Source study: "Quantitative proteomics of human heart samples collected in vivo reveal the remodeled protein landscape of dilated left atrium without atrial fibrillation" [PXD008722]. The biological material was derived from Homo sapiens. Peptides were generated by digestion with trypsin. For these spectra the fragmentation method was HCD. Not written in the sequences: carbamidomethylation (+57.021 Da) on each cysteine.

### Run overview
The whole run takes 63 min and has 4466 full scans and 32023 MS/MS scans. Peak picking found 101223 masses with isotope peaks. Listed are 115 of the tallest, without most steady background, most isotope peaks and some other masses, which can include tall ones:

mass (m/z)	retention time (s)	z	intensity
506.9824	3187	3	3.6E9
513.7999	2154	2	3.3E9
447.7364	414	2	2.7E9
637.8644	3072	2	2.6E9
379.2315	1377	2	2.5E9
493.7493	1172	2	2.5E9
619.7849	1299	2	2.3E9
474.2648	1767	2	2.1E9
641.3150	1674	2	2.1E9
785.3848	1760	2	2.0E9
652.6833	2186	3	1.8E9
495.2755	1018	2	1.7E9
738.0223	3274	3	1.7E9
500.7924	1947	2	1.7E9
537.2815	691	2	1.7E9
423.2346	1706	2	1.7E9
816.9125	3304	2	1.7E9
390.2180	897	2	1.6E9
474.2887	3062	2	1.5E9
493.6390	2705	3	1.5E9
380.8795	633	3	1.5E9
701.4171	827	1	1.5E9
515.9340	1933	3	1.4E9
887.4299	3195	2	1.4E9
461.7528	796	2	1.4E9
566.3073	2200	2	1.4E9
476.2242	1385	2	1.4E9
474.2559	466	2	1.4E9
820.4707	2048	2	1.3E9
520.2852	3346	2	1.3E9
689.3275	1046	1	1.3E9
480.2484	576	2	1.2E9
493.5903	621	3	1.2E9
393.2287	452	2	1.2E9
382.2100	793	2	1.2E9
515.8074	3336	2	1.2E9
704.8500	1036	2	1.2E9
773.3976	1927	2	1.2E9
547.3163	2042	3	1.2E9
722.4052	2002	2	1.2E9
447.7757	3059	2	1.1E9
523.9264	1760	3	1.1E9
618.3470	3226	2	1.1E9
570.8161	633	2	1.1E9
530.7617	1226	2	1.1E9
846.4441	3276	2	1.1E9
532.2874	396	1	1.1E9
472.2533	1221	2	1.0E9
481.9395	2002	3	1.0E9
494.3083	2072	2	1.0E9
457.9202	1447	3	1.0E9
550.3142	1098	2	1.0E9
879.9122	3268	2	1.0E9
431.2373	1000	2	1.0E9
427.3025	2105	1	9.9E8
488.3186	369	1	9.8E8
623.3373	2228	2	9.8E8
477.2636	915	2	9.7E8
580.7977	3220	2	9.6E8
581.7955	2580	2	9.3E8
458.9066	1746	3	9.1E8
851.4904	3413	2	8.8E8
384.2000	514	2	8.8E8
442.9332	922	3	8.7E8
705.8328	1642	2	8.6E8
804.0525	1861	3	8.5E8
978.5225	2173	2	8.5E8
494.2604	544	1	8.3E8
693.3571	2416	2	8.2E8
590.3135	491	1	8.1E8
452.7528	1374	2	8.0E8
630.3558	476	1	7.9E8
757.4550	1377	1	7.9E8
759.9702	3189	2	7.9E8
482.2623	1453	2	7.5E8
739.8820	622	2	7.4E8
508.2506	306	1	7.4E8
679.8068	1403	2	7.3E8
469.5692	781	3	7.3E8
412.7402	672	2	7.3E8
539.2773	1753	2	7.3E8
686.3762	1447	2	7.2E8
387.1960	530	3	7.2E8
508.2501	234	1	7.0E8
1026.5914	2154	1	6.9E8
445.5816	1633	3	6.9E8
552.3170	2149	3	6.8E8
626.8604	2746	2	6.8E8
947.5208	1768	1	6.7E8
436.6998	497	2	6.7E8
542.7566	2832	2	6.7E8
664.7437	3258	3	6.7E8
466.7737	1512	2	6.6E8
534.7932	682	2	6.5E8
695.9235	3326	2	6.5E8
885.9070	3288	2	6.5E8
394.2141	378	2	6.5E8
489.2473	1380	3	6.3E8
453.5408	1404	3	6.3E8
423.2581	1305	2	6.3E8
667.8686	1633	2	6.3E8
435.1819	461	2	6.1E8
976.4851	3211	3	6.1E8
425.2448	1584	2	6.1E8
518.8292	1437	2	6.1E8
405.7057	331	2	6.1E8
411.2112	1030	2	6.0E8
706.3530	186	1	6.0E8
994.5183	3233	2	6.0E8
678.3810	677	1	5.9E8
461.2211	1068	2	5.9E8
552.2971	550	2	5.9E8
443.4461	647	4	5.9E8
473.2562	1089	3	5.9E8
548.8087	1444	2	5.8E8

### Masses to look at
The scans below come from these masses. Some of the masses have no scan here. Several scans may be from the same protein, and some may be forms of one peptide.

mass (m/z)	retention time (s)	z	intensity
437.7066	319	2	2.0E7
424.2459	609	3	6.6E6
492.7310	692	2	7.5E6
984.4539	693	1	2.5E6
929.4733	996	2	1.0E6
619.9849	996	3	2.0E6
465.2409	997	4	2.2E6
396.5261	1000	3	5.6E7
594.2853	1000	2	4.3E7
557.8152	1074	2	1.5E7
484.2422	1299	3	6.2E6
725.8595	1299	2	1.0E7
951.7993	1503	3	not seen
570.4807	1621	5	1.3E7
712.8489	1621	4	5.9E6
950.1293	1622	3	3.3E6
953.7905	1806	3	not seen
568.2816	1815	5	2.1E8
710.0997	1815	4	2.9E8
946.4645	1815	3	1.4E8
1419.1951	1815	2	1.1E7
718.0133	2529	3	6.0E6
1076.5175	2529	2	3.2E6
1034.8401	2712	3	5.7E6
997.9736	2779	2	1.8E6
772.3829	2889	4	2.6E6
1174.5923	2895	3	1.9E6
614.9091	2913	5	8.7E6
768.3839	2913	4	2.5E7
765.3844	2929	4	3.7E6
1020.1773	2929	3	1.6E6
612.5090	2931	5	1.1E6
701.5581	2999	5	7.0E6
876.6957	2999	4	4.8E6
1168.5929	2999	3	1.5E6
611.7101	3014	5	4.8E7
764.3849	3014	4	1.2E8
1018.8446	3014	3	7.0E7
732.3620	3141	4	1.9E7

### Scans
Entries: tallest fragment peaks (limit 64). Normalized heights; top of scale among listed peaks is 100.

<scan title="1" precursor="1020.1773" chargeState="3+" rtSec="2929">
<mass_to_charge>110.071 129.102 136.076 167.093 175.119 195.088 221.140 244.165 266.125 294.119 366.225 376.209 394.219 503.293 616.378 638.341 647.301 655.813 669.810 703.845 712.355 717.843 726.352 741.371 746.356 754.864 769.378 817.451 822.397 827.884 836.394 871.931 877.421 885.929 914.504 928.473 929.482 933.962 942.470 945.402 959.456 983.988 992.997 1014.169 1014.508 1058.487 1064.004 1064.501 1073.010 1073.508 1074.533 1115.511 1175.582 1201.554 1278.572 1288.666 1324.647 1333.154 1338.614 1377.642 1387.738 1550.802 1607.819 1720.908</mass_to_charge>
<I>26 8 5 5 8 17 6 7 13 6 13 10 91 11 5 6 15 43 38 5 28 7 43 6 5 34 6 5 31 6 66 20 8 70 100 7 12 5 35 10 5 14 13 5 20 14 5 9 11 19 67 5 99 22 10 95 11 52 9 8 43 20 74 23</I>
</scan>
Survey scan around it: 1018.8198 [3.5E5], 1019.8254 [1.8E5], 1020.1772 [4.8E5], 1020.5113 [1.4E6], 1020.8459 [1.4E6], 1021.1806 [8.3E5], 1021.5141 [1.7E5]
Shortlist:
#1 KAGHPFMW(kyn)NQHLGYVLTCPSNLGTGLR - 0.90
Protein: Creatine kinase M-type (CKM, P06732)
Ions assigned:
914.504	y9
1175.582	y11
1288.666	y12
394.219	b4
1607.819	y15
885.929	b15++
1074.533	y10
836.394	b14++
1333.154	y23++
1387.738	y13
726.352	b12++
669.810	b11++
942.470	b16++
754.864	b13++
110.071	immonium H
1720.908	y16
1201.554	b10
1014.508	parent-NH3+++
1550.802	y14
1073.508	b18++ iso1
195.088	internal-GH
983.988	b17-H2O++
366.225	a4
266.125	internal-QH
992.997	b17++
929.482	y17++
1073.010	b18++
1324.647	y23-NH3++
503.293	y5
376.209	b4-H2O
1338.614	b11
1064.501	b18-NH3++
1377.642	b25-NH3++
877.421	b15-NH3++
175.119	y1
717.843	b12-NH3++
827.884	b14-NH3++
769.378	b7
638.341	b6
817.451	y8
1064.004	b18-H2O++
1014.169	parent-H2O+++
616.378	y6
167.093	internal-GH-CO
959.456	b8
136.076	immonium Y
933.962	b16-NH3++
746.356	b13-NH3++

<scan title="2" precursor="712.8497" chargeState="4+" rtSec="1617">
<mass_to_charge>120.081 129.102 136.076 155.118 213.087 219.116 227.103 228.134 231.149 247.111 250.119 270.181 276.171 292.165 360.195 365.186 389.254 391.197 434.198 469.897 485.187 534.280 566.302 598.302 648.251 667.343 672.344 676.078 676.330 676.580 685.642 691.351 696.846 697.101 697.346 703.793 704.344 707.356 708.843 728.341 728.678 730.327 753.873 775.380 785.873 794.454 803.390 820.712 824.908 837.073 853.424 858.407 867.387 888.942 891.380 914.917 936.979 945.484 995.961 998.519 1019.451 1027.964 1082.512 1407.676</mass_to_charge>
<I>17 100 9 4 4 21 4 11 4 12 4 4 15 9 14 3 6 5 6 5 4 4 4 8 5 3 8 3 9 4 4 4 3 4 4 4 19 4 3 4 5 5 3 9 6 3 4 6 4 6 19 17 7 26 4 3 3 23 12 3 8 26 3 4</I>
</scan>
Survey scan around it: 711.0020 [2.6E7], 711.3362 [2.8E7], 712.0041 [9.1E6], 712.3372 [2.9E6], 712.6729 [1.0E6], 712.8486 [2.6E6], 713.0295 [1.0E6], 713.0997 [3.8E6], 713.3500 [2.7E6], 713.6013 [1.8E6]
Shortlist:
#1 FKLNYKPEEEYPDLSKHNNHM(ox)AK - 0.99
Protein: Creatine kinase M-type (CKM, P06732)
Ions assigned:
129.102	y1-H2O
1027.964	y17++
704.344	y12++
120.081	immonium F
858.407	y21+++
276.171	b2
995.961	y17-CH4SO++
136.076	immonium Y
676.330	y22++++ iso1
672.344	y12-CH4SO++
1019.451	y17-NH3++
598.302	y10++
867.387	y7
389.254	b3
434.198	y7++
820.712	y20+++
785.873	y13++
391.197	internal-LNY
469.897	y12+++
728.678	y18+++ iso1
730.327	y6
648.251	internal-PEEEY
1407.676	y12
685.642	y17+++
697.346	parent-CH4SO++++ iso2
676.580	y22++++ iso2
485.187	internal-PEEE
566.302	y10-CH4SO++
803.390	y7-CH4SO
728.341	y18+++
697.101	parent-CH4SO++++ iso1
753.873	y13-CH4SO++
794.454	b6
676.078	y22++++
365.186	y3
696.846	parent-CH4SO++++
1082.512	y9
914.917	y15++

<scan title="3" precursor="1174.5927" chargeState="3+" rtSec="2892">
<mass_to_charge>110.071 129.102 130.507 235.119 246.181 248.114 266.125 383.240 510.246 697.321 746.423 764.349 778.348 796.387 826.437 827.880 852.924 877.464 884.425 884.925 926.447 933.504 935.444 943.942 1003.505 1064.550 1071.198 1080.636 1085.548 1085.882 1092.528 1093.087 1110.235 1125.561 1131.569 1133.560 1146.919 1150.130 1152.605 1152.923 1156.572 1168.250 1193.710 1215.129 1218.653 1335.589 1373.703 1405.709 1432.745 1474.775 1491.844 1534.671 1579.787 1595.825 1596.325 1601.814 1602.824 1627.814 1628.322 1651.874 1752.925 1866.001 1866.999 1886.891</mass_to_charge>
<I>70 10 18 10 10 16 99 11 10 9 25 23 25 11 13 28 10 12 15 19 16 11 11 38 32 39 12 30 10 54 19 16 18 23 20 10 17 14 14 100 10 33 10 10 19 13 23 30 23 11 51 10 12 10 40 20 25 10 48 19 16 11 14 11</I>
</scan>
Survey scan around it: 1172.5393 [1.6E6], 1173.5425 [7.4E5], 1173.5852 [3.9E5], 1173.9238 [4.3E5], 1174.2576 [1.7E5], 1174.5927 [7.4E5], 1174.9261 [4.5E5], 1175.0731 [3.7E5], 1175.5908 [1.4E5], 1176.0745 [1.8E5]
Shortlist:
#1 AGHPFM(ox)WNQHLGYVLTCPSNLGTGLRGGVHVK isolated at M+2 - 0.70
#2 AGHPFMW(ox)NQHLGYVLTCPSNLGTGLRGGVHVK isolated at M+2 - 0.20
Protein: Creatine kinase M-type (CKM, P06732)
Ions assigned (top candidate):
266.125	b3
110.071	immonium H
1085.882	y29+++ iso1
1491.844	y15
1628.322	y29++ iso1
1596.325	y29-CH4SO++ iso1
1168.250	parent-NH3+++
1080.636	y11
827.880	b14++
746.423	y15++
778.348	b13++
1651.874	y16
884.925	b15++ iso1
1752.925	y17
248.114	b3-H2O
1093.087	y21++
884.425	b15++
1866.999	y18 iso1
826.437	y16++
933.504	y18++
383.240	y3
1866.001	y18
1193.710	y12
510.246	b5
1627.814	y29++
246.181	y2
129.102	y1-H2O
1085.548	y29+++
1595.825	y29-CH4SO++
235.119	internal-HP

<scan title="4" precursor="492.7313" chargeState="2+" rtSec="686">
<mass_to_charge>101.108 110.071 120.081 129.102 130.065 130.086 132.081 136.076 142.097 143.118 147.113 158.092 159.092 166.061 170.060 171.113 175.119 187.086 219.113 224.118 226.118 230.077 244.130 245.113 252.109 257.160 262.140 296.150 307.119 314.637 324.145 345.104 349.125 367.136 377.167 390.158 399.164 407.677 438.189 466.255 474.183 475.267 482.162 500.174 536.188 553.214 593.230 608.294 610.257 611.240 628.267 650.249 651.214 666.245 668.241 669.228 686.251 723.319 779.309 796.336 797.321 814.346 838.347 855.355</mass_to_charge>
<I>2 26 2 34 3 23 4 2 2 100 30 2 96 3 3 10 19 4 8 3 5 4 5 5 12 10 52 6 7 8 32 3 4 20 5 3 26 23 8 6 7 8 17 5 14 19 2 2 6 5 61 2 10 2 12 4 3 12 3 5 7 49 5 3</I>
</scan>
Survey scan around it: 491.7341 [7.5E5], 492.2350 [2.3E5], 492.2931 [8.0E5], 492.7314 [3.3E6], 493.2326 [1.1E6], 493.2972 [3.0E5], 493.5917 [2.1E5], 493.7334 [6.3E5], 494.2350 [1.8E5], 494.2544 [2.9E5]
Shortlist:
#1 GIWHNDN(deam)K - 0.99
Protein: Creatine kinase M-type (CKM, P06732) (or a close relative)
Ions assigned:
143.118	a2
159.092	immonium W
628.267	y5
262.140	y2
814.346	y6
129.102	y1-H2O
324.145	internal-WH
147.113	y1
399.164	y6-NH3++
110.071	immonium H
407.677	y6++
130.086	y1-NH3
367.136	internal-HND
553.214	internal-WHND
482.162	internal-HNDN(deam)
252.109	internal-HN
723.319	b6
171.113	b2
314.637	y5++
438.189	internal-WHN
474.183	y4-NH3
797.321	y6-NH3
296.150	internal-WH-CO
610.257	y5-H2O
245.113	y2-NH3
611.240	y5-NH3
377.167	y3
796.336	y6-H2O
244.130	y2-H2O
838.347	b7
230.077	internal-ND
345.104	internal-NDN(deam)
608.294	b5
101.108	immonium K

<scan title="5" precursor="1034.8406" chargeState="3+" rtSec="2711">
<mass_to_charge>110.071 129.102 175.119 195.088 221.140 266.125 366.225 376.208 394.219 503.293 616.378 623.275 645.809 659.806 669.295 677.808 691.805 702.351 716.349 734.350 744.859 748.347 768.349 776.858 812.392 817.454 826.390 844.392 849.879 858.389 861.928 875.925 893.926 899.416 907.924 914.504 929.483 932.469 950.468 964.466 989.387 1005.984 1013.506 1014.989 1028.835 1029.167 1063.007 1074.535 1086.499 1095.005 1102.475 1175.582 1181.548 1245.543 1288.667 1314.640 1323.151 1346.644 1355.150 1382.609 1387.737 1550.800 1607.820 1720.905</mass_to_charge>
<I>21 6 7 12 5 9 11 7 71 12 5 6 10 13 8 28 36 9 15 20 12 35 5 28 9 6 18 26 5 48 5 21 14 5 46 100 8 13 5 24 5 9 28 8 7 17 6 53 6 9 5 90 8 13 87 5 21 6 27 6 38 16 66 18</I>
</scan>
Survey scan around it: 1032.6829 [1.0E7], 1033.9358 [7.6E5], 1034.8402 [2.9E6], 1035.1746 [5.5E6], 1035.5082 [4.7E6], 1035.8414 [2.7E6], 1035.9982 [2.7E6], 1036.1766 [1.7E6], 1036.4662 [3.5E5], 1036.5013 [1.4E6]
Against scan 1, this peptide measures about 43.99 Da heavier. The peaks in common include that scan's y10, y11, y12, y13, y14, y15, y16 and y17++. Shifted by that mass, divided by the ion's charge: scan 1's b10 to 1245.543, b11 to 1382.609, b11++ to 691.805, b12++ to 748.347, b13++ to 776.858.
Shortlist:
#1 KAGHPFM(ox)W(diox)NQHLGYVLTCPSNLGTGLR - 0.75
#2 KAGHP(ox)FMW(diox)NQHLGYVLTCPSNLGTGLR - 0.05
Protein: Creatine kinase M-type (CKM, P06732)
Ions assigned (top candidate):
914.504	y9
1175.582	y11
1288.667	y12
394.219	b4
1607.820	y15
1074.535	y10
858.389	b14++
907.924	b15++
1387.737	y13
691.805	b11++
748.347	b12++
776.858	b13++
1013.506	parent-CH4SO+++
1355.150	y23++
964.466	b16++
1323.151	y23-CH4SO++
110.071	immonium H
1720.905	y16
1029.167	parent-NH3+++
1550.800	y14
1245.543	b10
195.088	internal-GH
503.293	y5
366.225	a4
266.125	internal-QH
1005.984	b17-H2O++
1095.005	b18++
1014.989	b17++
929.483	y17++
1181.548	b10-CH4SO
175.119	y1
1028.835	parent-H2O+++
376.208	b4-H2O
623.275	b10++
1346.644	y23-NH3++
1086.499	b18-NH3++
1382.609	b11
817.454	y8
849.879	b14-NH3++
616.378	y6
899.416	b15-NH3++
768.349	b7-NH3

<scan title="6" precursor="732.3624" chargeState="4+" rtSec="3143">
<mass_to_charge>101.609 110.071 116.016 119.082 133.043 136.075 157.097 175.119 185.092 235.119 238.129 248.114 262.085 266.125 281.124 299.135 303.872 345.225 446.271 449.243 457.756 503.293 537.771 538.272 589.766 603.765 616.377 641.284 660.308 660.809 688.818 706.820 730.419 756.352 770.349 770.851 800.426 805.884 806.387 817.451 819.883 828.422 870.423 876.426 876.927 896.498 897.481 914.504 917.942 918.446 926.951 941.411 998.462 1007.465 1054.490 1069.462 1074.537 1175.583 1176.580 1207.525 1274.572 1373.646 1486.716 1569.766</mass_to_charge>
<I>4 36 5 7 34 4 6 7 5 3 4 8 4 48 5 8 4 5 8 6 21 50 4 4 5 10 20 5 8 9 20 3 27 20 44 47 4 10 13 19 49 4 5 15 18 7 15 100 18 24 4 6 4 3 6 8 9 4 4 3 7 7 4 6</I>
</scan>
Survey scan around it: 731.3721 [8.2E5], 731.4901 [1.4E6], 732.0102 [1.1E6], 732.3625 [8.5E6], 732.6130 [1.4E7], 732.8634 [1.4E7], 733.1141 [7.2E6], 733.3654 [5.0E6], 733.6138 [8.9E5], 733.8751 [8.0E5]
Compared with scan 1, the neutral mass is about 132.09 Da lighter. Shared peaks include that scan's y1, y5, y6, y8, y9, y10 and y11. Shifted by that mass, divided by the ion's charge: scan 1's b10 to 1069.462 (b9 here), b11++ to 603.765 (b10++ here), b12++ to 660.308 (b11++ here), b13++ to 688.818 (b12++ here), b14++ to 770.349 (b13++ here).
Shortlist:
#1 AGHPFMWNQHLGYVLTCPSNLGTGLR - 0.99
Protein: Creatine kinase M-type (CKM, P06732)
Ions assigned:
914.504	y9
503.293	y5
819.883	b14++
266.125	b3
770.851	b13++ iso1
770.349	b13++
110.071	immonium H
133.043	immonium C(cam)
730.419	y7
918.446	b16-H2O++ iso1
457.756	y9++
616.377	y6
688.818	b12++
817.451	y8
917.942	b16-H2O++
876.927	b15++ iso1
876.426	b15++
897.481	y9-NH3
603.765	b10++
660.809	b11++ iso1
1074.537	y10
660.308	b11++
1069.462	b9
248.114	b3-H2O
299.135	internal-PSN
446.271	y4
175.119	y1
896.498	y9-H2O
941.411	b8
449.243	y9-NH3++
157.097	internal-PS-CO
345.225	y3
185.092	internal-PS
281.124	internal-PSN-H2O
641.284	b6
238.129	a3
926.951	b16++
800.426	y8-NH3
538.272	y10++ iso1
1176.580	y11 iso1
1175.583	y11
537.771	y10++
262.085	internal-TC
136.075	immonium Y
235.119	internal-HP

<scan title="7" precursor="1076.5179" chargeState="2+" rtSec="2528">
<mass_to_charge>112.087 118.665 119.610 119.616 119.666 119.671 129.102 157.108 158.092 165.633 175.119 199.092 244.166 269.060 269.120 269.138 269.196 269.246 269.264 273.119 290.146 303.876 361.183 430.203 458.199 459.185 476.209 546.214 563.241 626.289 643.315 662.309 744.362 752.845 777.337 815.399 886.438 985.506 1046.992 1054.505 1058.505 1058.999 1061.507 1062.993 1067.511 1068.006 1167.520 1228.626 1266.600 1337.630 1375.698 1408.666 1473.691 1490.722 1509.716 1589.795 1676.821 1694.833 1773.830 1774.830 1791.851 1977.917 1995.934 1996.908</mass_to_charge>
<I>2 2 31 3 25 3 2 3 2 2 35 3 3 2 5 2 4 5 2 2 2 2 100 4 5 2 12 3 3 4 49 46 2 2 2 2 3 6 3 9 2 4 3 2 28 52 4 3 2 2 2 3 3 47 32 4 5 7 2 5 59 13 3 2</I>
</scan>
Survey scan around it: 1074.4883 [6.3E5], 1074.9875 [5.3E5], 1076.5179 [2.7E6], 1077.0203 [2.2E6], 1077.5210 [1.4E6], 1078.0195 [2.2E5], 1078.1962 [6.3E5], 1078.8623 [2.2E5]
Shortlist:
#1 RGTGGVDTAAVGSVFDVSN(deam)ADR - 0.99
Protein: Creatine kinase M-type (CKM, P06732)
Ions assigned:
361.183	y3
1791.851	b19
1068.006	parent-NH3++
643.315	b7
1490.722	b16
662.309	y6
175.119	y1
1509.716	y15
1067.511	parent-H2O++
1977.917	b21
476.209	y4
985.506	b11
1676.821	b18
458.199	y4-H2O
1774.830	b19-NH3
1589.795	b17
626.289	b7-NH3
1167.520	y11
157.108	y1-H2O
546.214	y5-NH3
563.241	y5
1473.691	b16-NH3
1995.934	y21
886.438	b10
1228.626	b14
1408.666	y14
1375.698	b15
777.337	y7
815.399	b9
273.119	y2-NH3
459.185	y4-NH3
744.362	b8
158.092	y1-NH3
1773.830	b19-H2O
290.146	y2
1266.600	y12
112.087	immonium R-NH3
1337.630	y13

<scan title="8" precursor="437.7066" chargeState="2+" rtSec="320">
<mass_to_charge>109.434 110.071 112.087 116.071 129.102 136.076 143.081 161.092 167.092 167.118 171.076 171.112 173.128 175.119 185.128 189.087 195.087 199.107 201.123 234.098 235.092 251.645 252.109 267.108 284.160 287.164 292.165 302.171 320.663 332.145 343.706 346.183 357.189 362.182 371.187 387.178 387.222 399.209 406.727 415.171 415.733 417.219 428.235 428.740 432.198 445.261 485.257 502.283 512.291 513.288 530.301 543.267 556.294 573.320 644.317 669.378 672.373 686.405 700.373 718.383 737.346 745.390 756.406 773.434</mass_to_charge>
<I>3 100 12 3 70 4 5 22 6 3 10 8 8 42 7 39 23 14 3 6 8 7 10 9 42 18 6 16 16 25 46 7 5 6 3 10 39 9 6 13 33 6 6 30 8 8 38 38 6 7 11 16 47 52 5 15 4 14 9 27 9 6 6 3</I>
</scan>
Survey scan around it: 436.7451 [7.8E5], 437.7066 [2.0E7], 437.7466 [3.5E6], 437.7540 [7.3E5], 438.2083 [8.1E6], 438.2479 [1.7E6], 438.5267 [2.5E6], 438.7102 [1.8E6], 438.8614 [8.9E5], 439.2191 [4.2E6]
Shortlist:
#1 HGGYKPTD - 0.99
Protein: Creatine kinase M-type (CKM, P06732)
Ions assigned:
110.071	immonium H
332.145	y3
195.087	b2
543.267	b5
320.663	b6++
415.171	b4
387.178	a4
252.109	b3
737.346	y7
235.092	y2
362.182	b7-H2O++
167.092	a2
234.098	b3-H2O
136.076	immonium Y
371.187	b7++

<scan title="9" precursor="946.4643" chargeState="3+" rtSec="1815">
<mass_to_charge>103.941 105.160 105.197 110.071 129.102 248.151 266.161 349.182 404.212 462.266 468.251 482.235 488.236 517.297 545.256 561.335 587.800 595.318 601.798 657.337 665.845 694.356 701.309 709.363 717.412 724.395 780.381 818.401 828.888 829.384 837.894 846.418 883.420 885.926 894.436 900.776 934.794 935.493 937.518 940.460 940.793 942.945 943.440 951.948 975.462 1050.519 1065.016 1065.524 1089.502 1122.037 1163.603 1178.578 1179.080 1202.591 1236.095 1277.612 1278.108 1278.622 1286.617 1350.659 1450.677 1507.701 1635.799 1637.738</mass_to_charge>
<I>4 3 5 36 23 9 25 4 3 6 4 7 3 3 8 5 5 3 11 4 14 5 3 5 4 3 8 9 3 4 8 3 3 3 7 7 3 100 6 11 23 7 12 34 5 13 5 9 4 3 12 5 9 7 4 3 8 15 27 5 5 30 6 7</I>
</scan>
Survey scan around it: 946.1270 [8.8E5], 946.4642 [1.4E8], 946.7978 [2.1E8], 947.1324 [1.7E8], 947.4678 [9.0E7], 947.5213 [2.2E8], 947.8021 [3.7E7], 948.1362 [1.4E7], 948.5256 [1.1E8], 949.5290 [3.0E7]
Shortlist:
#1 HKTDLNHENLKGGDDLDPNYVLSSR - 0.99
Protein: Creatine kinase M-type (CKM, P06732)
Ions assigned:
935.493	y8
110.071	immonium H
951.948	b17++
1507.701	y14
1286.617	y23++
266.161	b2
940.793	parent-NH3+++
1278.622	y11
665.845	b11++
1050.519	y9
1163.603	y10
943.440	b17-NH3++
940.460	parent-H2O+++
601.798	b10++
248.151	b2-H2O
818.401	y15++
1065.524	y19++ iso1
1179.080	y21++ iso1
780.381	b14++
1278.108	y23-NH3++
837.894	b15++
545.256	b9++
894.436	b16++
900.776	y24+++
482.235	b4
942.945	b17-H2O++
1202.591	b10
462.266	y4
1635.799	y15
975.462	b8
1178.578	y21++
1350.659	y24++
561.335	y5
1065.016	y19++
709.363	b6
1450.677	y13
694.356	b12++
1236.095	y22++
349.182	y3
829.384	b15-H2O++ iso1
468.251	y8++
657.337	b11-NH3++
1089.502	b9
1122.037	y20++
595.318	b5
1277.612	y23-H2O++
846.418	b7
828.888	b15-H2O++
724.395	y6
488.236	b8++
885.926	b16-NH3++

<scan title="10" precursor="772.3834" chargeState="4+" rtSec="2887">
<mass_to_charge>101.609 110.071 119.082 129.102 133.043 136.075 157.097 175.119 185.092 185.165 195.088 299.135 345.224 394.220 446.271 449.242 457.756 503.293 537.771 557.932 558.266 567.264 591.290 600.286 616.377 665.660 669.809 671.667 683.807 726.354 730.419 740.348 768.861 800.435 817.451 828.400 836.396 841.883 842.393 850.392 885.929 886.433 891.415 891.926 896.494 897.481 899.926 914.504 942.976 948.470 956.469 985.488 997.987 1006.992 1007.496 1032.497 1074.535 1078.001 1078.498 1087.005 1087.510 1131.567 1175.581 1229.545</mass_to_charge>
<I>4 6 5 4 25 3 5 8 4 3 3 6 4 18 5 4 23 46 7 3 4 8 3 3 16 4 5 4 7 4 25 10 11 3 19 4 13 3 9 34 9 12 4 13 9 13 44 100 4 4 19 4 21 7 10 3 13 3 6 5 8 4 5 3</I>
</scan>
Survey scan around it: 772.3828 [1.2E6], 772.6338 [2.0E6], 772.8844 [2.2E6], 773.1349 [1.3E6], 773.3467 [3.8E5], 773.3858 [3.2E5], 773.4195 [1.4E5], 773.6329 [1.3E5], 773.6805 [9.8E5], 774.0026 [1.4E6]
Relative to scan 1, the neutral mass is about 27.99 Da heavier. The peaks in common include scan 1's b4, y1, y5, y6, y8, y9, y10 and y11. Shifted by that mass, divided by the ion's charge: that scan's b10 to 1229.545, b11++ to 683.807, b12++ to 740.348, b13++ to 768.861, b14++ to 850.392.
Shortlist:
#1 KAGHPFM(ox)W(ox)NQHLGYVLTCPSNLGTGLR - 0.60
#2 KAGHP(ox)FM(ox)WNQHLGYVLTCPSNLGTGLR - 0.10
Protein: Creatine kinase M-type (CKM, P06732), if the peptide is right
Ions assigned (top candidate):
914.504	y9
503.293	y5
899.926	b15++
850.392	b14++
730.419	y7
133.043	immonium C(cam)
457.756	y9++
997.987	b17-H2O++
956.469	b16++
817.451	y8
394.220	b4
616.377	y6
1074.535	y10
897.481	y9-NH3
768.861	b13++
1007.496	b17++ iso1
740.348	b12++
896.494	y9-H2O
567.264	b14+++
1087.510	b18++ iso1
175.119	y1
1006.992	b17++
683.807	b11++
537.771	y10++
110.071	immonium H
1078.498	b18-NH3++
299.135	internal-PSN
157.097	internal-PS-CO
446.271	y4
1175.581	y11
1087.005	b18++
345.224	y3
449.242	y9-NH3++
185.092	internal-PS
891.415	b15-NH3++
671.667	b17+++
841.883	b14-NH3++
195.088	internal-GH
136.075	immonium Y
1078.001	b18-H2O++
600.286	b15+++
1229.545	b10

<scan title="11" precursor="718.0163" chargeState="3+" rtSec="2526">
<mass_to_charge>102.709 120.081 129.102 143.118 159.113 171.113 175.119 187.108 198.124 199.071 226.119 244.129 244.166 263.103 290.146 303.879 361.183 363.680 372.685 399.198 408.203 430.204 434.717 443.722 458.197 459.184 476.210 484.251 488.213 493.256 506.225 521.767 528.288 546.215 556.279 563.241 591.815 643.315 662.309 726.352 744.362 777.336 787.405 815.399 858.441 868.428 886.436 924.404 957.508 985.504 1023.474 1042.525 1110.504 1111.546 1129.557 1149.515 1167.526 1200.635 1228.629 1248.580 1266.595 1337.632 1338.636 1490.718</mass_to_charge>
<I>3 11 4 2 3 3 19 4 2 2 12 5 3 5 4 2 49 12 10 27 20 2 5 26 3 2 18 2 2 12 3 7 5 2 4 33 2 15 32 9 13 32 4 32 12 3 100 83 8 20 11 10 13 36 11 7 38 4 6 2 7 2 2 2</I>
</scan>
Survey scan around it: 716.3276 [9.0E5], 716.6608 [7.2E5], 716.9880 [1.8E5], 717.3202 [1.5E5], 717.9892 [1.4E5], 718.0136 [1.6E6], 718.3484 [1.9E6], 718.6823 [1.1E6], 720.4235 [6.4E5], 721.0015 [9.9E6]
Same neutral mass as scan 7, in a different charge state and at about the same time. Shared peaks include that scan's y3, y4, y5, y6, y7, y11, y12 and y13.
Shortlist:
#1 RGTGGVDTAAVGSVFDVSN(deam)ADR - 0.99
Protein: Creatine kinase M-type (CKM, P06732)
Ions assigned:
886.436	b10
924.404	y8
361.183	y3
1167.526	y11
1111.546	b13-H2O
563.241	y5
815.399	b9
777.336	y7
662.309	y6
399.198	b9-H2O++
443.722	b10++
408.203	b9++
985.504	b11
175.119	y1
476.210	y4
643.315	b7
744.362	b8
1110.504	y10
226.119	internal-TAA-H2O
858.441	a10
363.680	b8-H2O++
493.256	b11++
120.081	immonium F
1023.474	y9
1129.557	b13
1042.525	b12
372.685	b8++
726.352	b8-H2O
957.508	a11
1266.595	y12
521.767	b12++
1149.515	y11-H2O
1228.629	b14
528.288	b6
244.129	internal-TAA
263.103	internal-FD
434.717	b10-H2O++
556.279	b13-H2O++
290.146	y2
787.405	a9
1200.635	a14
187.108	internal-SV
171.113	internal-AV
159.113	internal-SV-CO
458.197	y4-H2O
868.428	b10-H2O
546.215	y5-NH3
459.184	y4-NH3
1490.718	b16
484.251	b11-H2O++
1248.580	y12-H2O
1338.636	y13 iso1
143.118	internal-AV-CO
1337.632	y13

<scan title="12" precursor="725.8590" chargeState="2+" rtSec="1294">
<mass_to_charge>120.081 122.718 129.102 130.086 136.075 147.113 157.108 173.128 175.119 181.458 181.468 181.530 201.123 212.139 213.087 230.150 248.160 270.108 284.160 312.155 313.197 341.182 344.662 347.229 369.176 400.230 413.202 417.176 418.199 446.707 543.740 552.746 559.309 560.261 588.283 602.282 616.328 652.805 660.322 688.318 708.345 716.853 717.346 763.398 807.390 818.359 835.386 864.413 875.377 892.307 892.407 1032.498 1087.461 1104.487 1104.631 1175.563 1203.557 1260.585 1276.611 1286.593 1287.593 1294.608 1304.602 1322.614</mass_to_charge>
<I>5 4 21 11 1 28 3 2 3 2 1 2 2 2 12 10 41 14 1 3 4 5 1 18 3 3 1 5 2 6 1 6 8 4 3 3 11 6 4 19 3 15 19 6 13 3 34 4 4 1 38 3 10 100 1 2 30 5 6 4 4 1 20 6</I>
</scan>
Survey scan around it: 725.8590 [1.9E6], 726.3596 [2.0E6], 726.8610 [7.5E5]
Shortlist:
#1 RGVSCQFGPDVTK - 0.99
Protein: Serine/threonine-protein phosphatase 5 (PPP5C, P53041)
Ions assigned:
1104.487	b10
248.160	y2
892.407	b8
835.386	b7
1203.557	b11
147.113	y1
129.102	y1-H2O
1304.602	b12
717.346	parent-NH3++
688.318	b6
347.229	y3
716.853	parent-H2O++
270.108	internal-GPD
807.390	a7
213.087	internal-PD
130.086	y1-NH3
616.328	y6
230.150	y2-H2O
1087.461	b10-NH3
559.309	y5
552.746	b10++
446.707	b8++
652.805	b12++
1276.611	a12
763.398	y7
120.081	immonium F
417.176	internal-FGPD
875.377	b8-NH3
560.261	b5
660.322	a6
864.413	a8
1287.593	b12-H2O iso1
1286.593	b12-H2O
313.197	b3
818.359	b7-NH3
400.230	b4
602.282	b11++
369.176	internal-GPDV
312.155	internal-PDV
173.128	internal-VT-CO
201.123	internal-VT
1175.563	a11
418.199	b7++
344.662	b6++
1294.608	y12
413.202	internal-PDVT
543.740	b10-H2O++

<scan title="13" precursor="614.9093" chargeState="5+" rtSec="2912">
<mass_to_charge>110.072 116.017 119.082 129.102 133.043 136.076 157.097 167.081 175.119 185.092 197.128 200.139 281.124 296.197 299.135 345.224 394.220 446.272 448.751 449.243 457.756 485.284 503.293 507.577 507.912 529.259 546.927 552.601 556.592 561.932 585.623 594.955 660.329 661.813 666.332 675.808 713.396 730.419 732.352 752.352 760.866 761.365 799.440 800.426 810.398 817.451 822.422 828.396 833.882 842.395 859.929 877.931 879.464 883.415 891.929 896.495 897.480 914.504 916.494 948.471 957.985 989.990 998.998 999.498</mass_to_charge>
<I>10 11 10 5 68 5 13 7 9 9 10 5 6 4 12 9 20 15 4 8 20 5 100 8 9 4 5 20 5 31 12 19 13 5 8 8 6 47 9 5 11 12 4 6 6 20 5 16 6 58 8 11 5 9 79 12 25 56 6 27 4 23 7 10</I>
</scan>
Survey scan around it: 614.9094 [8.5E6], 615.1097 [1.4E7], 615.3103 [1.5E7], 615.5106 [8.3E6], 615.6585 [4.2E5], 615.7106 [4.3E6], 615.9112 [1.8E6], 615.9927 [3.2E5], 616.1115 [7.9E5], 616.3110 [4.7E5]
Against scan 1, the neutral mass is about 12.00 Da heavier. The peaks in common include that scan's b4, y1, y5, y8 and y9. Shifted by that mass, divided by the ion's charge: scan 1's b11++ to 675.808, b12++ to 732.352, b13++ to 760.866, b14++ to 842.395, b15++ to 891.929.
Shortlist:
#1 KAGHPFM(ox)WNQHLGYVLTCPSNLGTGLR - 0.98
Protein: Creatine kinase M-type (CKM, P06732)
Ions assigned:
503.293	y5
891.929	b15++
133.043	immonium C(cam)
842.395	b14++
914.504	y9
730.419	y7
561.932	b14+++
948.471	b16++
897.480	y9-NH3
989.990	b17-H2O++
817.451	y8
457.756	y9++
394.220	b4
594.955	b15+++
446.272	y4
157.097	internal-PS-CO
761.365	b13++ iso1
896.495	y9-H2O
299.135	internal-PSN
760.866	b13++
110.072	immonium H
999.498	b17++ iso1
732.352	b12++
185.092	internal-PS
883.415	b15-NH3++
345.224	y3
507.912	b13+++ iso1
175.119	y1
507.577	b13+++
666.332	b17+++
675.808	b11++
449.243	y9-NH3++
167.081	internal-PS-H2O
998.998	b17++
281.124	internal-PSN-H2O
713.396	y7-NH3
833.882	b14-NH3++
800.426	y8-NH3
485.284	y5-H2O
136.076	immonium Y
752.352	b13-NH3++
200.139	b2
799.440	y8-H2O
529.259	y10-NH3++
448.751	y9-H2O++

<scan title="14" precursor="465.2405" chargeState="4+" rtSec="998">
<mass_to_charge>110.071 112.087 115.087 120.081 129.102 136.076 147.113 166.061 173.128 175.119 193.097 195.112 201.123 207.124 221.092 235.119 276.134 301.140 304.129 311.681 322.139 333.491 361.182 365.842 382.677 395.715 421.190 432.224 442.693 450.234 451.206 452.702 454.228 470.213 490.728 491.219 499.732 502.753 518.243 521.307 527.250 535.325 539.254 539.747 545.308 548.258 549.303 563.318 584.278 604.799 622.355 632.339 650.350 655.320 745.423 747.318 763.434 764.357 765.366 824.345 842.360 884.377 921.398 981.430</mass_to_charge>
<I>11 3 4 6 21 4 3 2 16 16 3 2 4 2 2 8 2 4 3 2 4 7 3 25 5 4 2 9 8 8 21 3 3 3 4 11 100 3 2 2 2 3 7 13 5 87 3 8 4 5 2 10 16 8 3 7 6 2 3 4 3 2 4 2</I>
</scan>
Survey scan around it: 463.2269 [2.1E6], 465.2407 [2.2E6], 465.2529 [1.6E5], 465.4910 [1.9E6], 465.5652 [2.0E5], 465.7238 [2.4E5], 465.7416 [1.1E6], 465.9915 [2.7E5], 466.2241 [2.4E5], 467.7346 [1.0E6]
Shortlist:
#1 SIKGYTLPPHCSRGER - 0.99
Protein: Creatine kinase M-type (CKM, P06732)
Ions assigned:
499.732	y8++
548.258	y9++
365.842	y9+++
451.206	y7++
175.119	y1
173.128	a2
650.350	b6
539.747	y9-NH3++
491.219	y8-NH3++
110.071	immonium H
632.339	b6-H2O
450.234	internal-KGYT
655.320	y11++
442.693	y7-NH3++
235.119	internal-PH
333.491	y8+++
747.318	y6-NH3
539.254	y9-H2O++
763.434	b7
604.799	y10++
382.677	y6++
136.076	immonium Y
490.728	y8-H2O++
322.139	internal-GYT
201.123	b2
301.140	y7+++
765.366	y13++
193.097	internal-GY-CO
112.087	immonium R-NH3
549.303	b5
304.129	internal-GYT-H2O
361.182	y3
745.423	b7-H2O
195.112	internal-PP
884.377	y7-NH3
521.307	a5
622.355	a6
981.430	y8-NH3
207.124	internal-PH-CO
221.092	internal-GY

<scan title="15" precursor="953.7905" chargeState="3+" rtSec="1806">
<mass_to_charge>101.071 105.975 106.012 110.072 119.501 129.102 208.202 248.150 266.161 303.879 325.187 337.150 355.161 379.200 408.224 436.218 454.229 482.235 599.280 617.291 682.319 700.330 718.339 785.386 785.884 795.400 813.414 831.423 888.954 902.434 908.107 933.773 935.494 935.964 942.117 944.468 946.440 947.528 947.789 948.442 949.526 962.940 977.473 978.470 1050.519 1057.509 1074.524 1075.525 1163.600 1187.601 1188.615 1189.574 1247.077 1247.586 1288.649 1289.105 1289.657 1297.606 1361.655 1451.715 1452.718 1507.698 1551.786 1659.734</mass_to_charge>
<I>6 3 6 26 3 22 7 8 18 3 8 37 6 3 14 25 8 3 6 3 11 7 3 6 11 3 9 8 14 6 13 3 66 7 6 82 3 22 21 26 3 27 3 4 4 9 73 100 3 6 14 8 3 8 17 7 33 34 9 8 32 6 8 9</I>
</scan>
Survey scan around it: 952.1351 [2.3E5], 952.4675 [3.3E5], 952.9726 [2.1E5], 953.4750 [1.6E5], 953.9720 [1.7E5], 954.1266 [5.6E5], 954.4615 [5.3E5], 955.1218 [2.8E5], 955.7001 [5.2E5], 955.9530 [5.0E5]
Shortlist:
#1 HKTDLNHENLKGGDDLDPNYVLSSR with a sodium ion in place of a proton (+21.982 Da) (unlocalised) - 0.40
Protein: Creatine kinase M-type (CKM, P06732), if the peptide is right
Ions assigned:
935.494	y8
1297.606	y23++
962.940	b17++
110.072	immonium H
947.789	parent-H2O+++
266.161	b2
908.107	y24+++
1361.655	y24++
1189.574	y21++
1247.586	b22-NH3++
248.150	b2-H2O
1289.105	y23-NH3++
1507.698	y14
1050.519	y9
1247.077	y22++
482.235	b4
1163.600	y10

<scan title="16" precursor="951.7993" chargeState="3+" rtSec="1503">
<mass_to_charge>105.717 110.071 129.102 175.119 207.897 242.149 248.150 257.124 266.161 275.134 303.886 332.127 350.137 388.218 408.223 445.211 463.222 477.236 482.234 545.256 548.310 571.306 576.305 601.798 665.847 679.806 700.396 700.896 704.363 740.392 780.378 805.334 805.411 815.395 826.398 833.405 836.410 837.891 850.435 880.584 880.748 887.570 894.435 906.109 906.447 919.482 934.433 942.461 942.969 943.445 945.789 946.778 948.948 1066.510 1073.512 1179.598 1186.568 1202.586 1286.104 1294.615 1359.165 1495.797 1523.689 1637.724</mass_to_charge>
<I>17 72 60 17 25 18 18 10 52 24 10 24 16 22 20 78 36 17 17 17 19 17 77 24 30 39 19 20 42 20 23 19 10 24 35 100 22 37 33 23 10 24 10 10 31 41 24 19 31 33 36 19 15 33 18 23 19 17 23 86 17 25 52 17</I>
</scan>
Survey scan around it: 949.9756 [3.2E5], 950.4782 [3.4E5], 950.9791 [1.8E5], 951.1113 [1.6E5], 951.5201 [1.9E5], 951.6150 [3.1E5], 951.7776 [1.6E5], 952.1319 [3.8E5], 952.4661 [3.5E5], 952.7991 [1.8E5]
Shortlist: unassigned

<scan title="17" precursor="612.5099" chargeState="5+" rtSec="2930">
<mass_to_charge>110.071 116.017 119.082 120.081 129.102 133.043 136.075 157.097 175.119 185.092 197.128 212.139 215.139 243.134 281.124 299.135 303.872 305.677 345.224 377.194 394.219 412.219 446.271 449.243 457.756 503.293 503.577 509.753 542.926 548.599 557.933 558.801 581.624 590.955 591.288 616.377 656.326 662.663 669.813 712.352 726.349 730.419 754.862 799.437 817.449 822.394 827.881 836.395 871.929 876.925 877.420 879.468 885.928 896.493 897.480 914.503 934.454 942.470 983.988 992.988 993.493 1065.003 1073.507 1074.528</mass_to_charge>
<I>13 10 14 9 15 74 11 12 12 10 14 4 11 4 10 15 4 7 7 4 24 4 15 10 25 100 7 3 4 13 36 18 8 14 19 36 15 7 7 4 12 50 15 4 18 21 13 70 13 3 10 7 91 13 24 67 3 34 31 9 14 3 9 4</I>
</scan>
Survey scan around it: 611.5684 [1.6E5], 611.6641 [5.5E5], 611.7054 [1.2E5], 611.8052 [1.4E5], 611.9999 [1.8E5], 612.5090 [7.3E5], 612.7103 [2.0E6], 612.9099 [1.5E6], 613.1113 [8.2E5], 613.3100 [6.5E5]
The same neutral mass as scan 1, at another charge and at about the same time. Recurring here: scan 1's b16++, b17++, y1, y5, y6, y8, y9 and y10.
Shortlist:
#1 KAGHPFMW(kyn)NQHLGYVLTCPSNLGTGLR - 0.80
Protein: Creatine kinase M-type (CKM, P06732), if the peptide is right
Ions assigned:
503.293	y5
885.928	b15++
133.043	immonium C(cam)
836.395	b14++
914.503	y9
730.419	y7
616.377	y6
557.933	b14+++
942.470	b16++
983.988	b17-H2O++
457.756	y9++
394.219	b4
897.480	y9-NH3
591.288	b15+++ iso1
817.449	y8
299.135	internal-PSN
754.862	b13++
446.271	y4
993.493	b17++ iso1
197.128	internal-LT-H2O
590.955	b15+++
896.493	y9-H2O
827.881	b14-NH3++
110.071	immonium H
175.119	y1
726.349	b12++
157.097	internal-PS-CO
215.139	internal-LT
136.075	immonium Y
281.124	internal-PSN-H2O
877.420	b15-NH3++
185.092	internal-PS
449.243	y9-NH3++
992.988	b17++
120.081	b3-H2O++
345.224	y3
503.577	b13+++
669.813	b11++
412.219	internal-PSNL
799.437	y8-H2O
377.194	b4-NH3
1074.528	y10
876.925	b15-H2O++

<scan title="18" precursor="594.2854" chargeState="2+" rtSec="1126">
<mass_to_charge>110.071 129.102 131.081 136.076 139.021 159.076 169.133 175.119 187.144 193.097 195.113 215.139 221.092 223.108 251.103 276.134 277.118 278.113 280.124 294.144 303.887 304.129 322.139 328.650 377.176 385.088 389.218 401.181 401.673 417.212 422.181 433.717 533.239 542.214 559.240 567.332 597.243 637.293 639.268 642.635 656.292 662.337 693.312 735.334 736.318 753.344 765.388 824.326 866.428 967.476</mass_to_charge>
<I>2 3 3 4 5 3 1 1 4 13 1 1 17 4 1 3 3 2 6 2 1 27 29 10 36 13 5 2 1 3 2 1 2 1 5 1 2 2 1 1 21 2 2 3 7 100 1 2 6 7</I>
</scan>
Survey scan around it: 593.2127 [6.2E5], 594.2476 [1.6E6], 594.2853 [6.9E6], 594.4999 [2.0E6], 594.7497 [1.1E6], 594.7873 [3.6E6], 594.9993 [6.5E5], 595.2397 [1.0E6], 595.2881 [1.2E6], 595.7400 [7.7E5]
Shortlist:
#1 GYTLPPHCSR - 0.99
Protein: Creatine kinase M-type (CKM, P06732)
Ions assigned:
753.344	y6
377.176	y6++
322.139	b3
304.129	b3-H2O
656.292	y5
221.092	b2
193.097	a2
328.650	y5++
736.318	y6-NH3
967.476	y8
866.428	y7
559.240	y4
136.076	immonium Y
187.144	internal-TL-CO
417.212	b4-H2O
735.334	y6-H2O
422.181	y3
294.144	a3
110.071	immonium H
175.119	y1
542.214	y4-NH3
639.268	y5-NH3
215.139	internal-TL
195.113	internal-PP
433.717	y7++

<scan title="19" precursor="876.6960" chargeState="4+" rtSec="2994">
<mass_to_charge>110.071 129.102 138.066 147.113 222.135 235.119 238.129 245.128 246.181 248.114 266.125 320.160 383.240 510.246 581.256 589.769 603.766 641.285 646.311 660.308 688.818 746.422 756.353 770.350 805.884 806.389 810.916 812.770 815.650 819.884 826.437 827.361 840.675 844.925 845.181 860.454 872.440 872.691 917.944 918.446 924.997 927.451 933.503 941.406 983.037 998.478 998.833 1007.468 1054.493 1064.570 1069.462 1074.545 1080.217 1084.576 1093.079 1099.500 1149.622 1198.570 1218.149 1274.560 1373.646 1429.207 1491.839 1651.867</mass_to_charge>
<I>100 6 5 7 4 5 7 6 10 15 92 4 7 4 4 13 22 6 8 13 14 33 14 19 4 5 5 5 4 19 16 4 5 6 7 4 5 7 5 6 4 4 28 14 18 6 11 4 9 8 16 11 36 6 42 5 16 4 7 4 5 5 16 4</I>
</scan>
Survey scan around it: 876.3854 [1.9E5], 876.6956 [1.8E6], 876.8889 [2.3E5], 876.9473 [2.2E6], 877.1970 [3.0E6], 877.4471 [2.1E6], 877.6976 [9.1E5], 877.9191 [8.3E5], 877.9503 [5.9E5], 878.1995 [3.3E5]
Relative to scan 6, this peptide measures about 577.33 Da heavier. Recurring here: that scan's b6, b8, b9, b10++, b11++, b12++, b13++ and b14++. Moved by the same mass, divided by the ion's charge: that scan's y9 to 1491.839 (y15 here), y9++ to 746.422 (y15++ here), y10 to 1651.867 (y16 here), y10++ to 826.437 (y16++ here).
Shortlist:
#1 AGHPFMWNQHLGYVLTCPSNLGTGLRGGVHVK - 0.99
Protein: Creatine kinase M-type (CKM, P06732)
Ions assigned:
110.071	immonium H
266.125	b3
1093.079	y21++
1080.217	y29+++
746.422	y15++
933.503	y18++
603.766	b10++
819.884	b14++
770.350	b13++
983.037	y19++
1069.462	b9
1491.839	y15
1149.622	y22++
826.437	y16++
248.114	b3-H2O
941.406	b8
688.818	b12++
660.308	b11++
246.181	y2
1064.570	y20++
147.113	y1
1218.149	y23++
872.691	parent-NH3++++ iso1
238.129	a3
383.240	y3
918.446	b16-H2O++ iso1
641.285	b6
245.128	internal-PF
1084.576	y21-NH3++
129.102	y1-H2O
917.944	b16-H2O++
235.119	internal-HP
872.440	parent-NH3++++
1651.867	y16
827.361	b7
924.997	y18-NH3++
510.246	b5
320.160	internal-GYV

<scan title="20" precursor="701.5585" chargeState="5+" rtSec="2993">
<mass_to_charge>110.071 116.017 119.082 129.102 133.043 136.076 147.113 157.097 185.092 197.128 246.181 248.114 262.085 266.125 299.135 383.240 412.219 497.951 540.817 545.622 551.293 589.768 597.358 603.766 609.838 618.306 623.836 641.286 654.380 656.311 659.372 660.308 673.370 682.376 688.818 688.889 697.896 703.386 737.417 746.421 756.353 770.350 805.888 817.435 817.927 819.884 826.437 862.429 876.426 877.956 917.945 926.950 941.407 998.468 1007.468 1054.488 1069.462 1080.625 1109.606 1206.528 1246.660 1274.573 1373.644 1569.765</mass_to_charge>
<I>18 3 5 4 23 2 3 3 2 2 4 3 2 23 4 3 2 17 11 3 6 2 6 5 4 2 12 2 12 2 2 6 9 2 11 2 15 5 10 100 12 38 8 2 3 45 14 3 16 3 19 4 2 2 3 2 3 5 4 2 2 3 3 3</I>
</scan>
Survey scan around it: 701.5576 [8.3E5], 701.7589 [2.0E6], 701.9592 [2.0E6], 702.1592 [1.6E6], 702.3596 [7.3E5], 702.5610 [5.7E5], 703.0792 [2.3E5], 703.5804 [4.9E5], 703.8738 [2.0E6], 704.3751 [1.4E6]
Same neutral mass as scan 19, at another charge and at about the same time. The peaks in common include scan 19's b12++, b13++, b14++, y1, y2, y3, y15++ and y16++.
Shortlist:
#1 AGHPFMWNQHLGYVLTCPSNLGTGLRGGVHVK - 0.99
Protein: Creatine kinase M-type (CKM, P06732)
Ions assigned:
746.421	y15++
819.884	b14++
770.350	b13++
133.043	immonium C(cam)
266.125	b3
917.945	b16-H2O++
110.071	immonium H
497.951	y15+++
876.426	b15++
697.896	y14++
826.437	y16++
654.380	y13++
540.817	y11++
688.818	b12++
737.417	y15-H2O++
660.308	b11++
551.293	y16+++
597.358	y12++
1080.625	y11
603.766	b10++
246.181	y2
926.950	b16++
299.135	internal-PSN
129.102	y1-H2O
817.927	y16-NH3++
248.114	b3-H2O
147.113	y1
1069.462	b9
157.097	internal-GV
383.240	y3
185.092	internal-PS
688.889	y14-H2O++
618.306	b16+++
941.407	b8
1206.528	b10
262.085	internal-TC
136.076	immonium Y
641.286	b6
817.435	y16-H2O++
412.219	internal-PSNL

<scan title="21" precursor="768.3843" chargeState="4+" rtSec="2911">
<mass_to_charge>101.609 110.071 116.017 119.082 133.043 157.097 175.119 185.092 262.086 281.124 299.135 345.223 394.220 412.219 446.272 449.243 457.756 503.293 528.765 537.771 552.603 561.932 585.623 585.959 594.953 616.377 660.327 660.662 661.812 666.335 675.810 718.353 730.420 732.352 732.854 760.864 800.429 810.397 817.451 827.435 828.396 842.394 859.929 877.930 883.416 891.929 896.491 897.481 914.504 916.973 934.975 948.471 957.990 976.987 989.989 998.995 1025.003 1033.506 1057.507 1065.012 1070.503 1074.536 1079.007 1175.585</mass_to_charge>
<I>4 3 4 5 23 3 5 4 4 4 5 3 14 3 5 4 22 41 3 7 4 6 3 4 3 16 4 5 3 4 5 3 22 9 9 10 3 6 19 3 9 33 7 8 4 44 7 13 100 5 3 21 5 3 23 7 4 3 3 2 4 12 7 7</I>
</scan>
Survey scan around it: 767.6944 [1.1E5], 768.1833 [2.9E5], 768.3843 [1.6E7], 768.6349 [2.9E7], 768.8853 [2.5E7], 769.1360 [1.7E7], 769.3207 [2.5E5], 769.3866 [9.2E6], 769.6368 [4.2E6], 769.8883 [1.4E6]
Same neutral mass as scan 13, at another charge and at about the same time. Shared peaks include that scan's y1, y3, y4, y5, y7, y8, y9 and y9++.
Shortlist:
#1 KAGHPFM(ox)WNQHLGYVLTCPSNLGTGLR - 0.99
Protein: Creatine kinase M-type (CKM, P06732)
Ions assigned:
914.504	y9
891.929	b15++
503.293	y5
842.394	b14++
133.043	immonium C(cam)
989.989	b17-H2O++
457.756	y9++
730.420	y7
948.471	b16++
817.451	y8
616.377	y6
394.220	b4
897.481	y9-NH3
1074.536	y10
760.864	b13++
732.854	b12++ iso1
732.352	b12++
1079.007	b18++
896.491	y9-H2O
537.771	y10++
1175.585	y11
998.995	b17++
561.932	b14+++
675.810	b11++
299.135	internal-PSN
175.119	y1
446.272	y4
1070.503	b18-NH3++
883.416	b15-NH3++
185.092	internal-PS
281.124	internal-PSN-H2O
666.335	b17+++
449.243	y9-NH3++
262.086	internal-TC
157.097	internal-PS-CO
594.953	b15+++
345.223	y3
800.429	y8-NH3
528.765	y10-H2O++
110.071	immonium H
1057.507	y10-NH3
412.219	internal-PSNL

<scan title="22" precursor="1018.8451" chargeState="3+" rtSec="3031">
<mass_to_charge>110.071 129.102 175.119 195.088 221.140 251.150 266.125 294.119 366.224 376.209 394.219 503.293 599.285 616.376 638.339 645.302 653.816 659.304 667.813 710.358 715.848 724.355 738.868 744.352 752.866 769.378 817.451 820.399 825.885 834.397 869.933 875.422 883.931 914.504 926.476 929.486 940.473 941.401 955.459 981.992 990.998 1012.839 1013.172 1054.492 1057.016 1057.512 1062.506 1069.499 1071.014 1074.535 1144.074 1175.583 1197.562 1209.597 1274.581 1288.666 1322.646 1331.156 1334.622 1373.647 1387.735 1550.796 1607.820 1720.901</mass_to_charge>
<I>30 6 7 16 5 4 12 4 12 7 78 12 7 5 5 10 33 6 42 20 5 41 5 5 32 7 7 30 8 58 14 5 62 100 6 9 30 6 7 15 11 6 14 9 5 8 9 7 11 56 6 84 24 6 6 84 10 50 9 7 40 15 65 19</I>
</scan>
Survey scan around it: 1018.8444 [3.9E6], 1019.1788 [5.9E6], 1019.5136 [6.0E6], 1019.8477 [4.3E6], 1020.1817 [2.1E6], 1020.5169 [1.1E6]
Compared with scan 1, this peptide measures about 4.00 Da lighter. Shared peaks include scan 1's y10, y11, y12, y13, y14, y15, y16 and y17++. Shifted by that mass, divided by the ion's charge: scan 1's b8 to 955.459, b10 to 1197.562, b11 to 1334.622, b11++ to 667.813, b12++ to 724.355.
Shortlist:
#1 KAGHPFMWNQHLGYVLTCPSNLGTGLR - 0.99
Protein: Creatine kinase M-type (CKM, P06732)
Ions assigned:
914.504	y9
1288.666	y12
1175.583	y11
394.219	b4
1607.820	y15
883.931	b15++
834.397	b14++
1074.535	y10
1331.156	y23++
667.813	b11++
724.355	b12++
1387.735	y13
752.866	b13++
110.071	immonium H
940.473	b16++
1197.562	b10
1720.901	y16
195.088	internal-GH
1550.796	y14
981.992	b17-H2O++
1013.172	parent-NH3+++
503.293	y5
266.125	internal-QH
366.224	a4
990.998	b17++
1071.014	b18++
1322.646	y23-NH3++
1062.506	b18-NH3++
929.486	y17++
1334.622	b11
825.885	b14-NH3++
1057.512	y10-NH3
376.209	b4-H2O
955.459	b8
599.285	b10++
1069.499	b9
175.119	y1
769.378	b7
817.451	y8
1012.839	parent-H2O+++
659.304	b11-NH3++
638.339	b6
875.422	b15-NH3++
616.376	y6
744.352	b13-NH3++
715.848	b12-NH3++
251.150	internal-HL

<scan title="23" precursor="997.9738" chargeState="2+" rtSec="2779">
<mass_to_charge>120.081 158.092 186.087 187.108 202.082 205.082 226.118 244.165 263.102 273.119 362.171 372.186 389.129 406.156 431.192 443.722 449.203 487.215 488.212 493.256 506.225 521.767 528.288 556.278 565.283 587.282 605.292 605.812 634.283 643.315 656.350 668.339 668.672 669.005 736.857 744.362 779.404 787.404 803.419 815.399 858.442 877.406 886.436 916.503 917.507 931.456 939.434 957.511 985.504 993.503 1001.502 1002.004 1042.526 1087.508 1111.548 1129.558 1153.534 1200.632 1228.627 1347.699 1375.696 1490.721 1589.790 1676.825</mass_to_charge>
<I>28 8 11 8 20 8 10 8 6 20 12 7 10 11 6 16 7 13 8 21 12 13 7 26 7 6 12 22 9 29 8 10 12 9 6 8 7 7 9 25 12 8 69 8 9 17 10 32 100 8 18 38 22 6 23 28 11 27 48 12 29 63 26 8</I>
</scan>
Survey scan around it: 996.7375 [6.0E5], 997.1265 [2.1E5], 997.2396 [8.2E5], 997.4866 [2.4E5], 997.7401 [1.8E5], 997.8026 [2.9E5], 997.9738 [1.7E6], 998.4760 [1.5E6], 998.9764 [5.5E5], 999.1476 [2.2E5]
Compared with scan 7, this peptide measures about 157.09 Da lighter. Recurring here: that scan's b9, b10, b11, b14, b15, b16, b17 and b18. Shifted by that mass: that scan's y5 to 406.156 (y4 here).
Shortlist:
#1 RGTGGVDTAAVGSVFDVSNAD - 0.99
Protein: Creatine kinase M-type (CKM, P06732)
Ions assigned:
985.504	b11
886.436	b10
1490.721	b16
1228.627	b14
957.511	a11
643.315	b7
1375.696	b15
1129.558	b13
120.081	immonium F
1200.632	a14
1589.790	b17
556.278	b13-H2O++
815.399	b9
1111.548	b13-H2O
1042.526	b12
605.812	b14-H2O++
493.256	b11++
202.082	internal-SN
273.119	internal-SNA
931.456	b20++
443.722	b10++
521.767	b12++
487.215	y5-H2O
362.171	internal-VFD
1347.699	a15
858.442	a10
406.156	y4
186.087	internal-NA
389.129	y4-NH3
744.362	b8
187.108	internal-SV
158.092	internal-NA-CO
1676.825	b18
205.082	y2
787.404	a9
449.203	internal-SVFD
528.288	b6
372.186	internal-VSNA
565.283	b13++
263.102	internal-FD
736.857	b16-H2O++

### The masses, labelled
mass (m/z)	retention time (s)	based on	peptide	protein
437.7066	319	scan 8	HGGYKPTD	CKM
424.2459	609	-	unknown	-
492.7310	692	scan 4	GIWHNDN(deam)K	CKM (or a close relative)
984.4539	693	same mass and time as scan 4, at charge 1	GIWHNDN(deam)K	CKM (or a close relative)
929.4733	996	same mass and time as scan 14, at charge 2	SIKGYTLPPHCSRGER	CKM
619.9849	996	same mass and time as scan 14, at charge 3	SIKGYTLPPHCSRGER	CKM
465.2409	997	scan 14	SIKGYTLPPHCSRGER	CKM
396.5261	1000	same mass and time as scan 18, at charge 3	GYTLPPHCSR	CKM
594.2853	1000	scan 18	GYTLPPHCSR	CKM
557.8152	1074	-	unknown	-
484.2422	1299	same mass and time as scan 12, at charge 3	RGVSCQFGPDVTK	PPP5C
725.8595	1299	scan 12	RGVSCQFGPDVTK	PPP5C
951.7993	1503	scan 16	unknown	-
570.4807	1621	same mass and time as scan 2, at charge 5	FKLNYKPEEEYPDLSKHNNHM(ox)AK	CKM
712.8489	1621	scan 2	FKLNYKPEEEYPDLSKHNNHM(ox)AK	CKM
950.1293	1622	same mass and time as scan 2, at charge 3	FKLNYKPEEEYPDLSKHNNHM(ox)AK	CKM
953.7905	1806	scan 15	HKTDLNHENLKGGDDLDPNYVLSSR and a sodium ion in place of a proton (+21.982 Da), position not fixed by the fragments (only a guess)	CKM, if the peptide is right
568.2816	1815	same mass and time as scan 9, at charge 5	HKTDLNHENLKGGDDLDPNYVLSSR	CKM
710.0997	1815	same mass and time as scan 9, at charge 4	HKTDLNHENLKGGDDLDPNYVLSSR	CKM
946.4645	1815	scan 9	HKTDLNHENLKGGDDLDPNYVLSSR	CKM
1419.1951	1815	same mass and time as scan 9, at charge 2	HKTDLNHENLKGGDDLDPNYVLSSR	CKM
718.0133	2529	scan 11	RGTGGVDTAAVGSVFDVSN(deam)ADR	CKM
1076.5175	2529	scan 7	RGTGGVDTAAVGSVFDVSN(deam)ADR	CKM
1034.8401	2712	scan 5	KAGHPFM(ox)W(diox)NQHLGYVLTCPSNLGTGLR (site uncertain)	CKM
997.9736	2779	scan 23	RGTGGVDTAAVGSVFDVSNAD	CKM
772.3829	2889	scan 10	KAGHPFM(ox)W(ox)NQHLGYVLTCPSNLGTGLR (uncertain)	CKM, if the peptide is right
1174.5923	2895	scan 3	AGHPFM(ox)WNQHLGYVLTCPSNLGTGLRGGVHVK isolated at M+2 (site uncertain)	CKM
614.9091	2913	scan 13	KAGHPFM(ox)WNQHLGYVLTCPSNLGTGLR	CKM
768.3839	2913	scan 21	KAGHPFM(ox)WNQHLGYVLTCPSNLGTGLR	CKM
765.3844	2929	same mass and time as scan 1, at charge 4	KAGHPFMW(kyn)NQHLGYVLTCPSNLGTGLR	CKM
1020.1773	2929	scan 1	KAGHPFMW(kyn)NQHLGYVLTCPSNLGTGLR	CKM
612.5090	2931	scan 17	KAGHPFMW(kyn)NQHLGYVLTCPSNLGTGLR (uncertain)	CKM, if the peptide is right
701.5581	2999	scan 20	AGHPFMWNQHLGYVLTCPSNLGTGLRGGVHVK	CKM
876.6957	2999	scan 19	AGHPFMWNQHLGYVLTCPSNLGTGLRGGVHVK	CKM
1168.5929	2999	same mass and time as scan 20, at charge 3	AGHPFMWNQHLGYVLTCPSNLGTGLRGGVHVK	CKM
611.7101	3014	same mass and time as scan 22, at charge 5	KAGHPFMWNQHLGYVLTCPSNLGTGLR	CKM
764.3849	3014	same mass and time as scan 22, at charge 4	KAGHPFMWNQHLGYVLTCPSNLGTGLR	CKM
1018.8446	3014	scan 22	KAGHPFMWNQHLGYVLTCPSNLGTGLR	CKM
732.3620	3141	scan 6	AGHPFMWNQHLGYVLTCPSNLGTGLR	CKM

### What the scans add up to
- Scans 1, 2, 3, 4, 5, 6, 7, 8, 9, 11, 13, 14, 18, 19, 20, 21, 22 and 23: 11 peptides of Creatine kinase M-type (CKM, P06732). These scans cover residues 10-32, 97-104, 106-130, 136-151, 216-223, 266-298 and 320-341 of its 381 residues. 1 of the peptides could also come from a close relative. Scans 10, 15 and 17 may belong here too.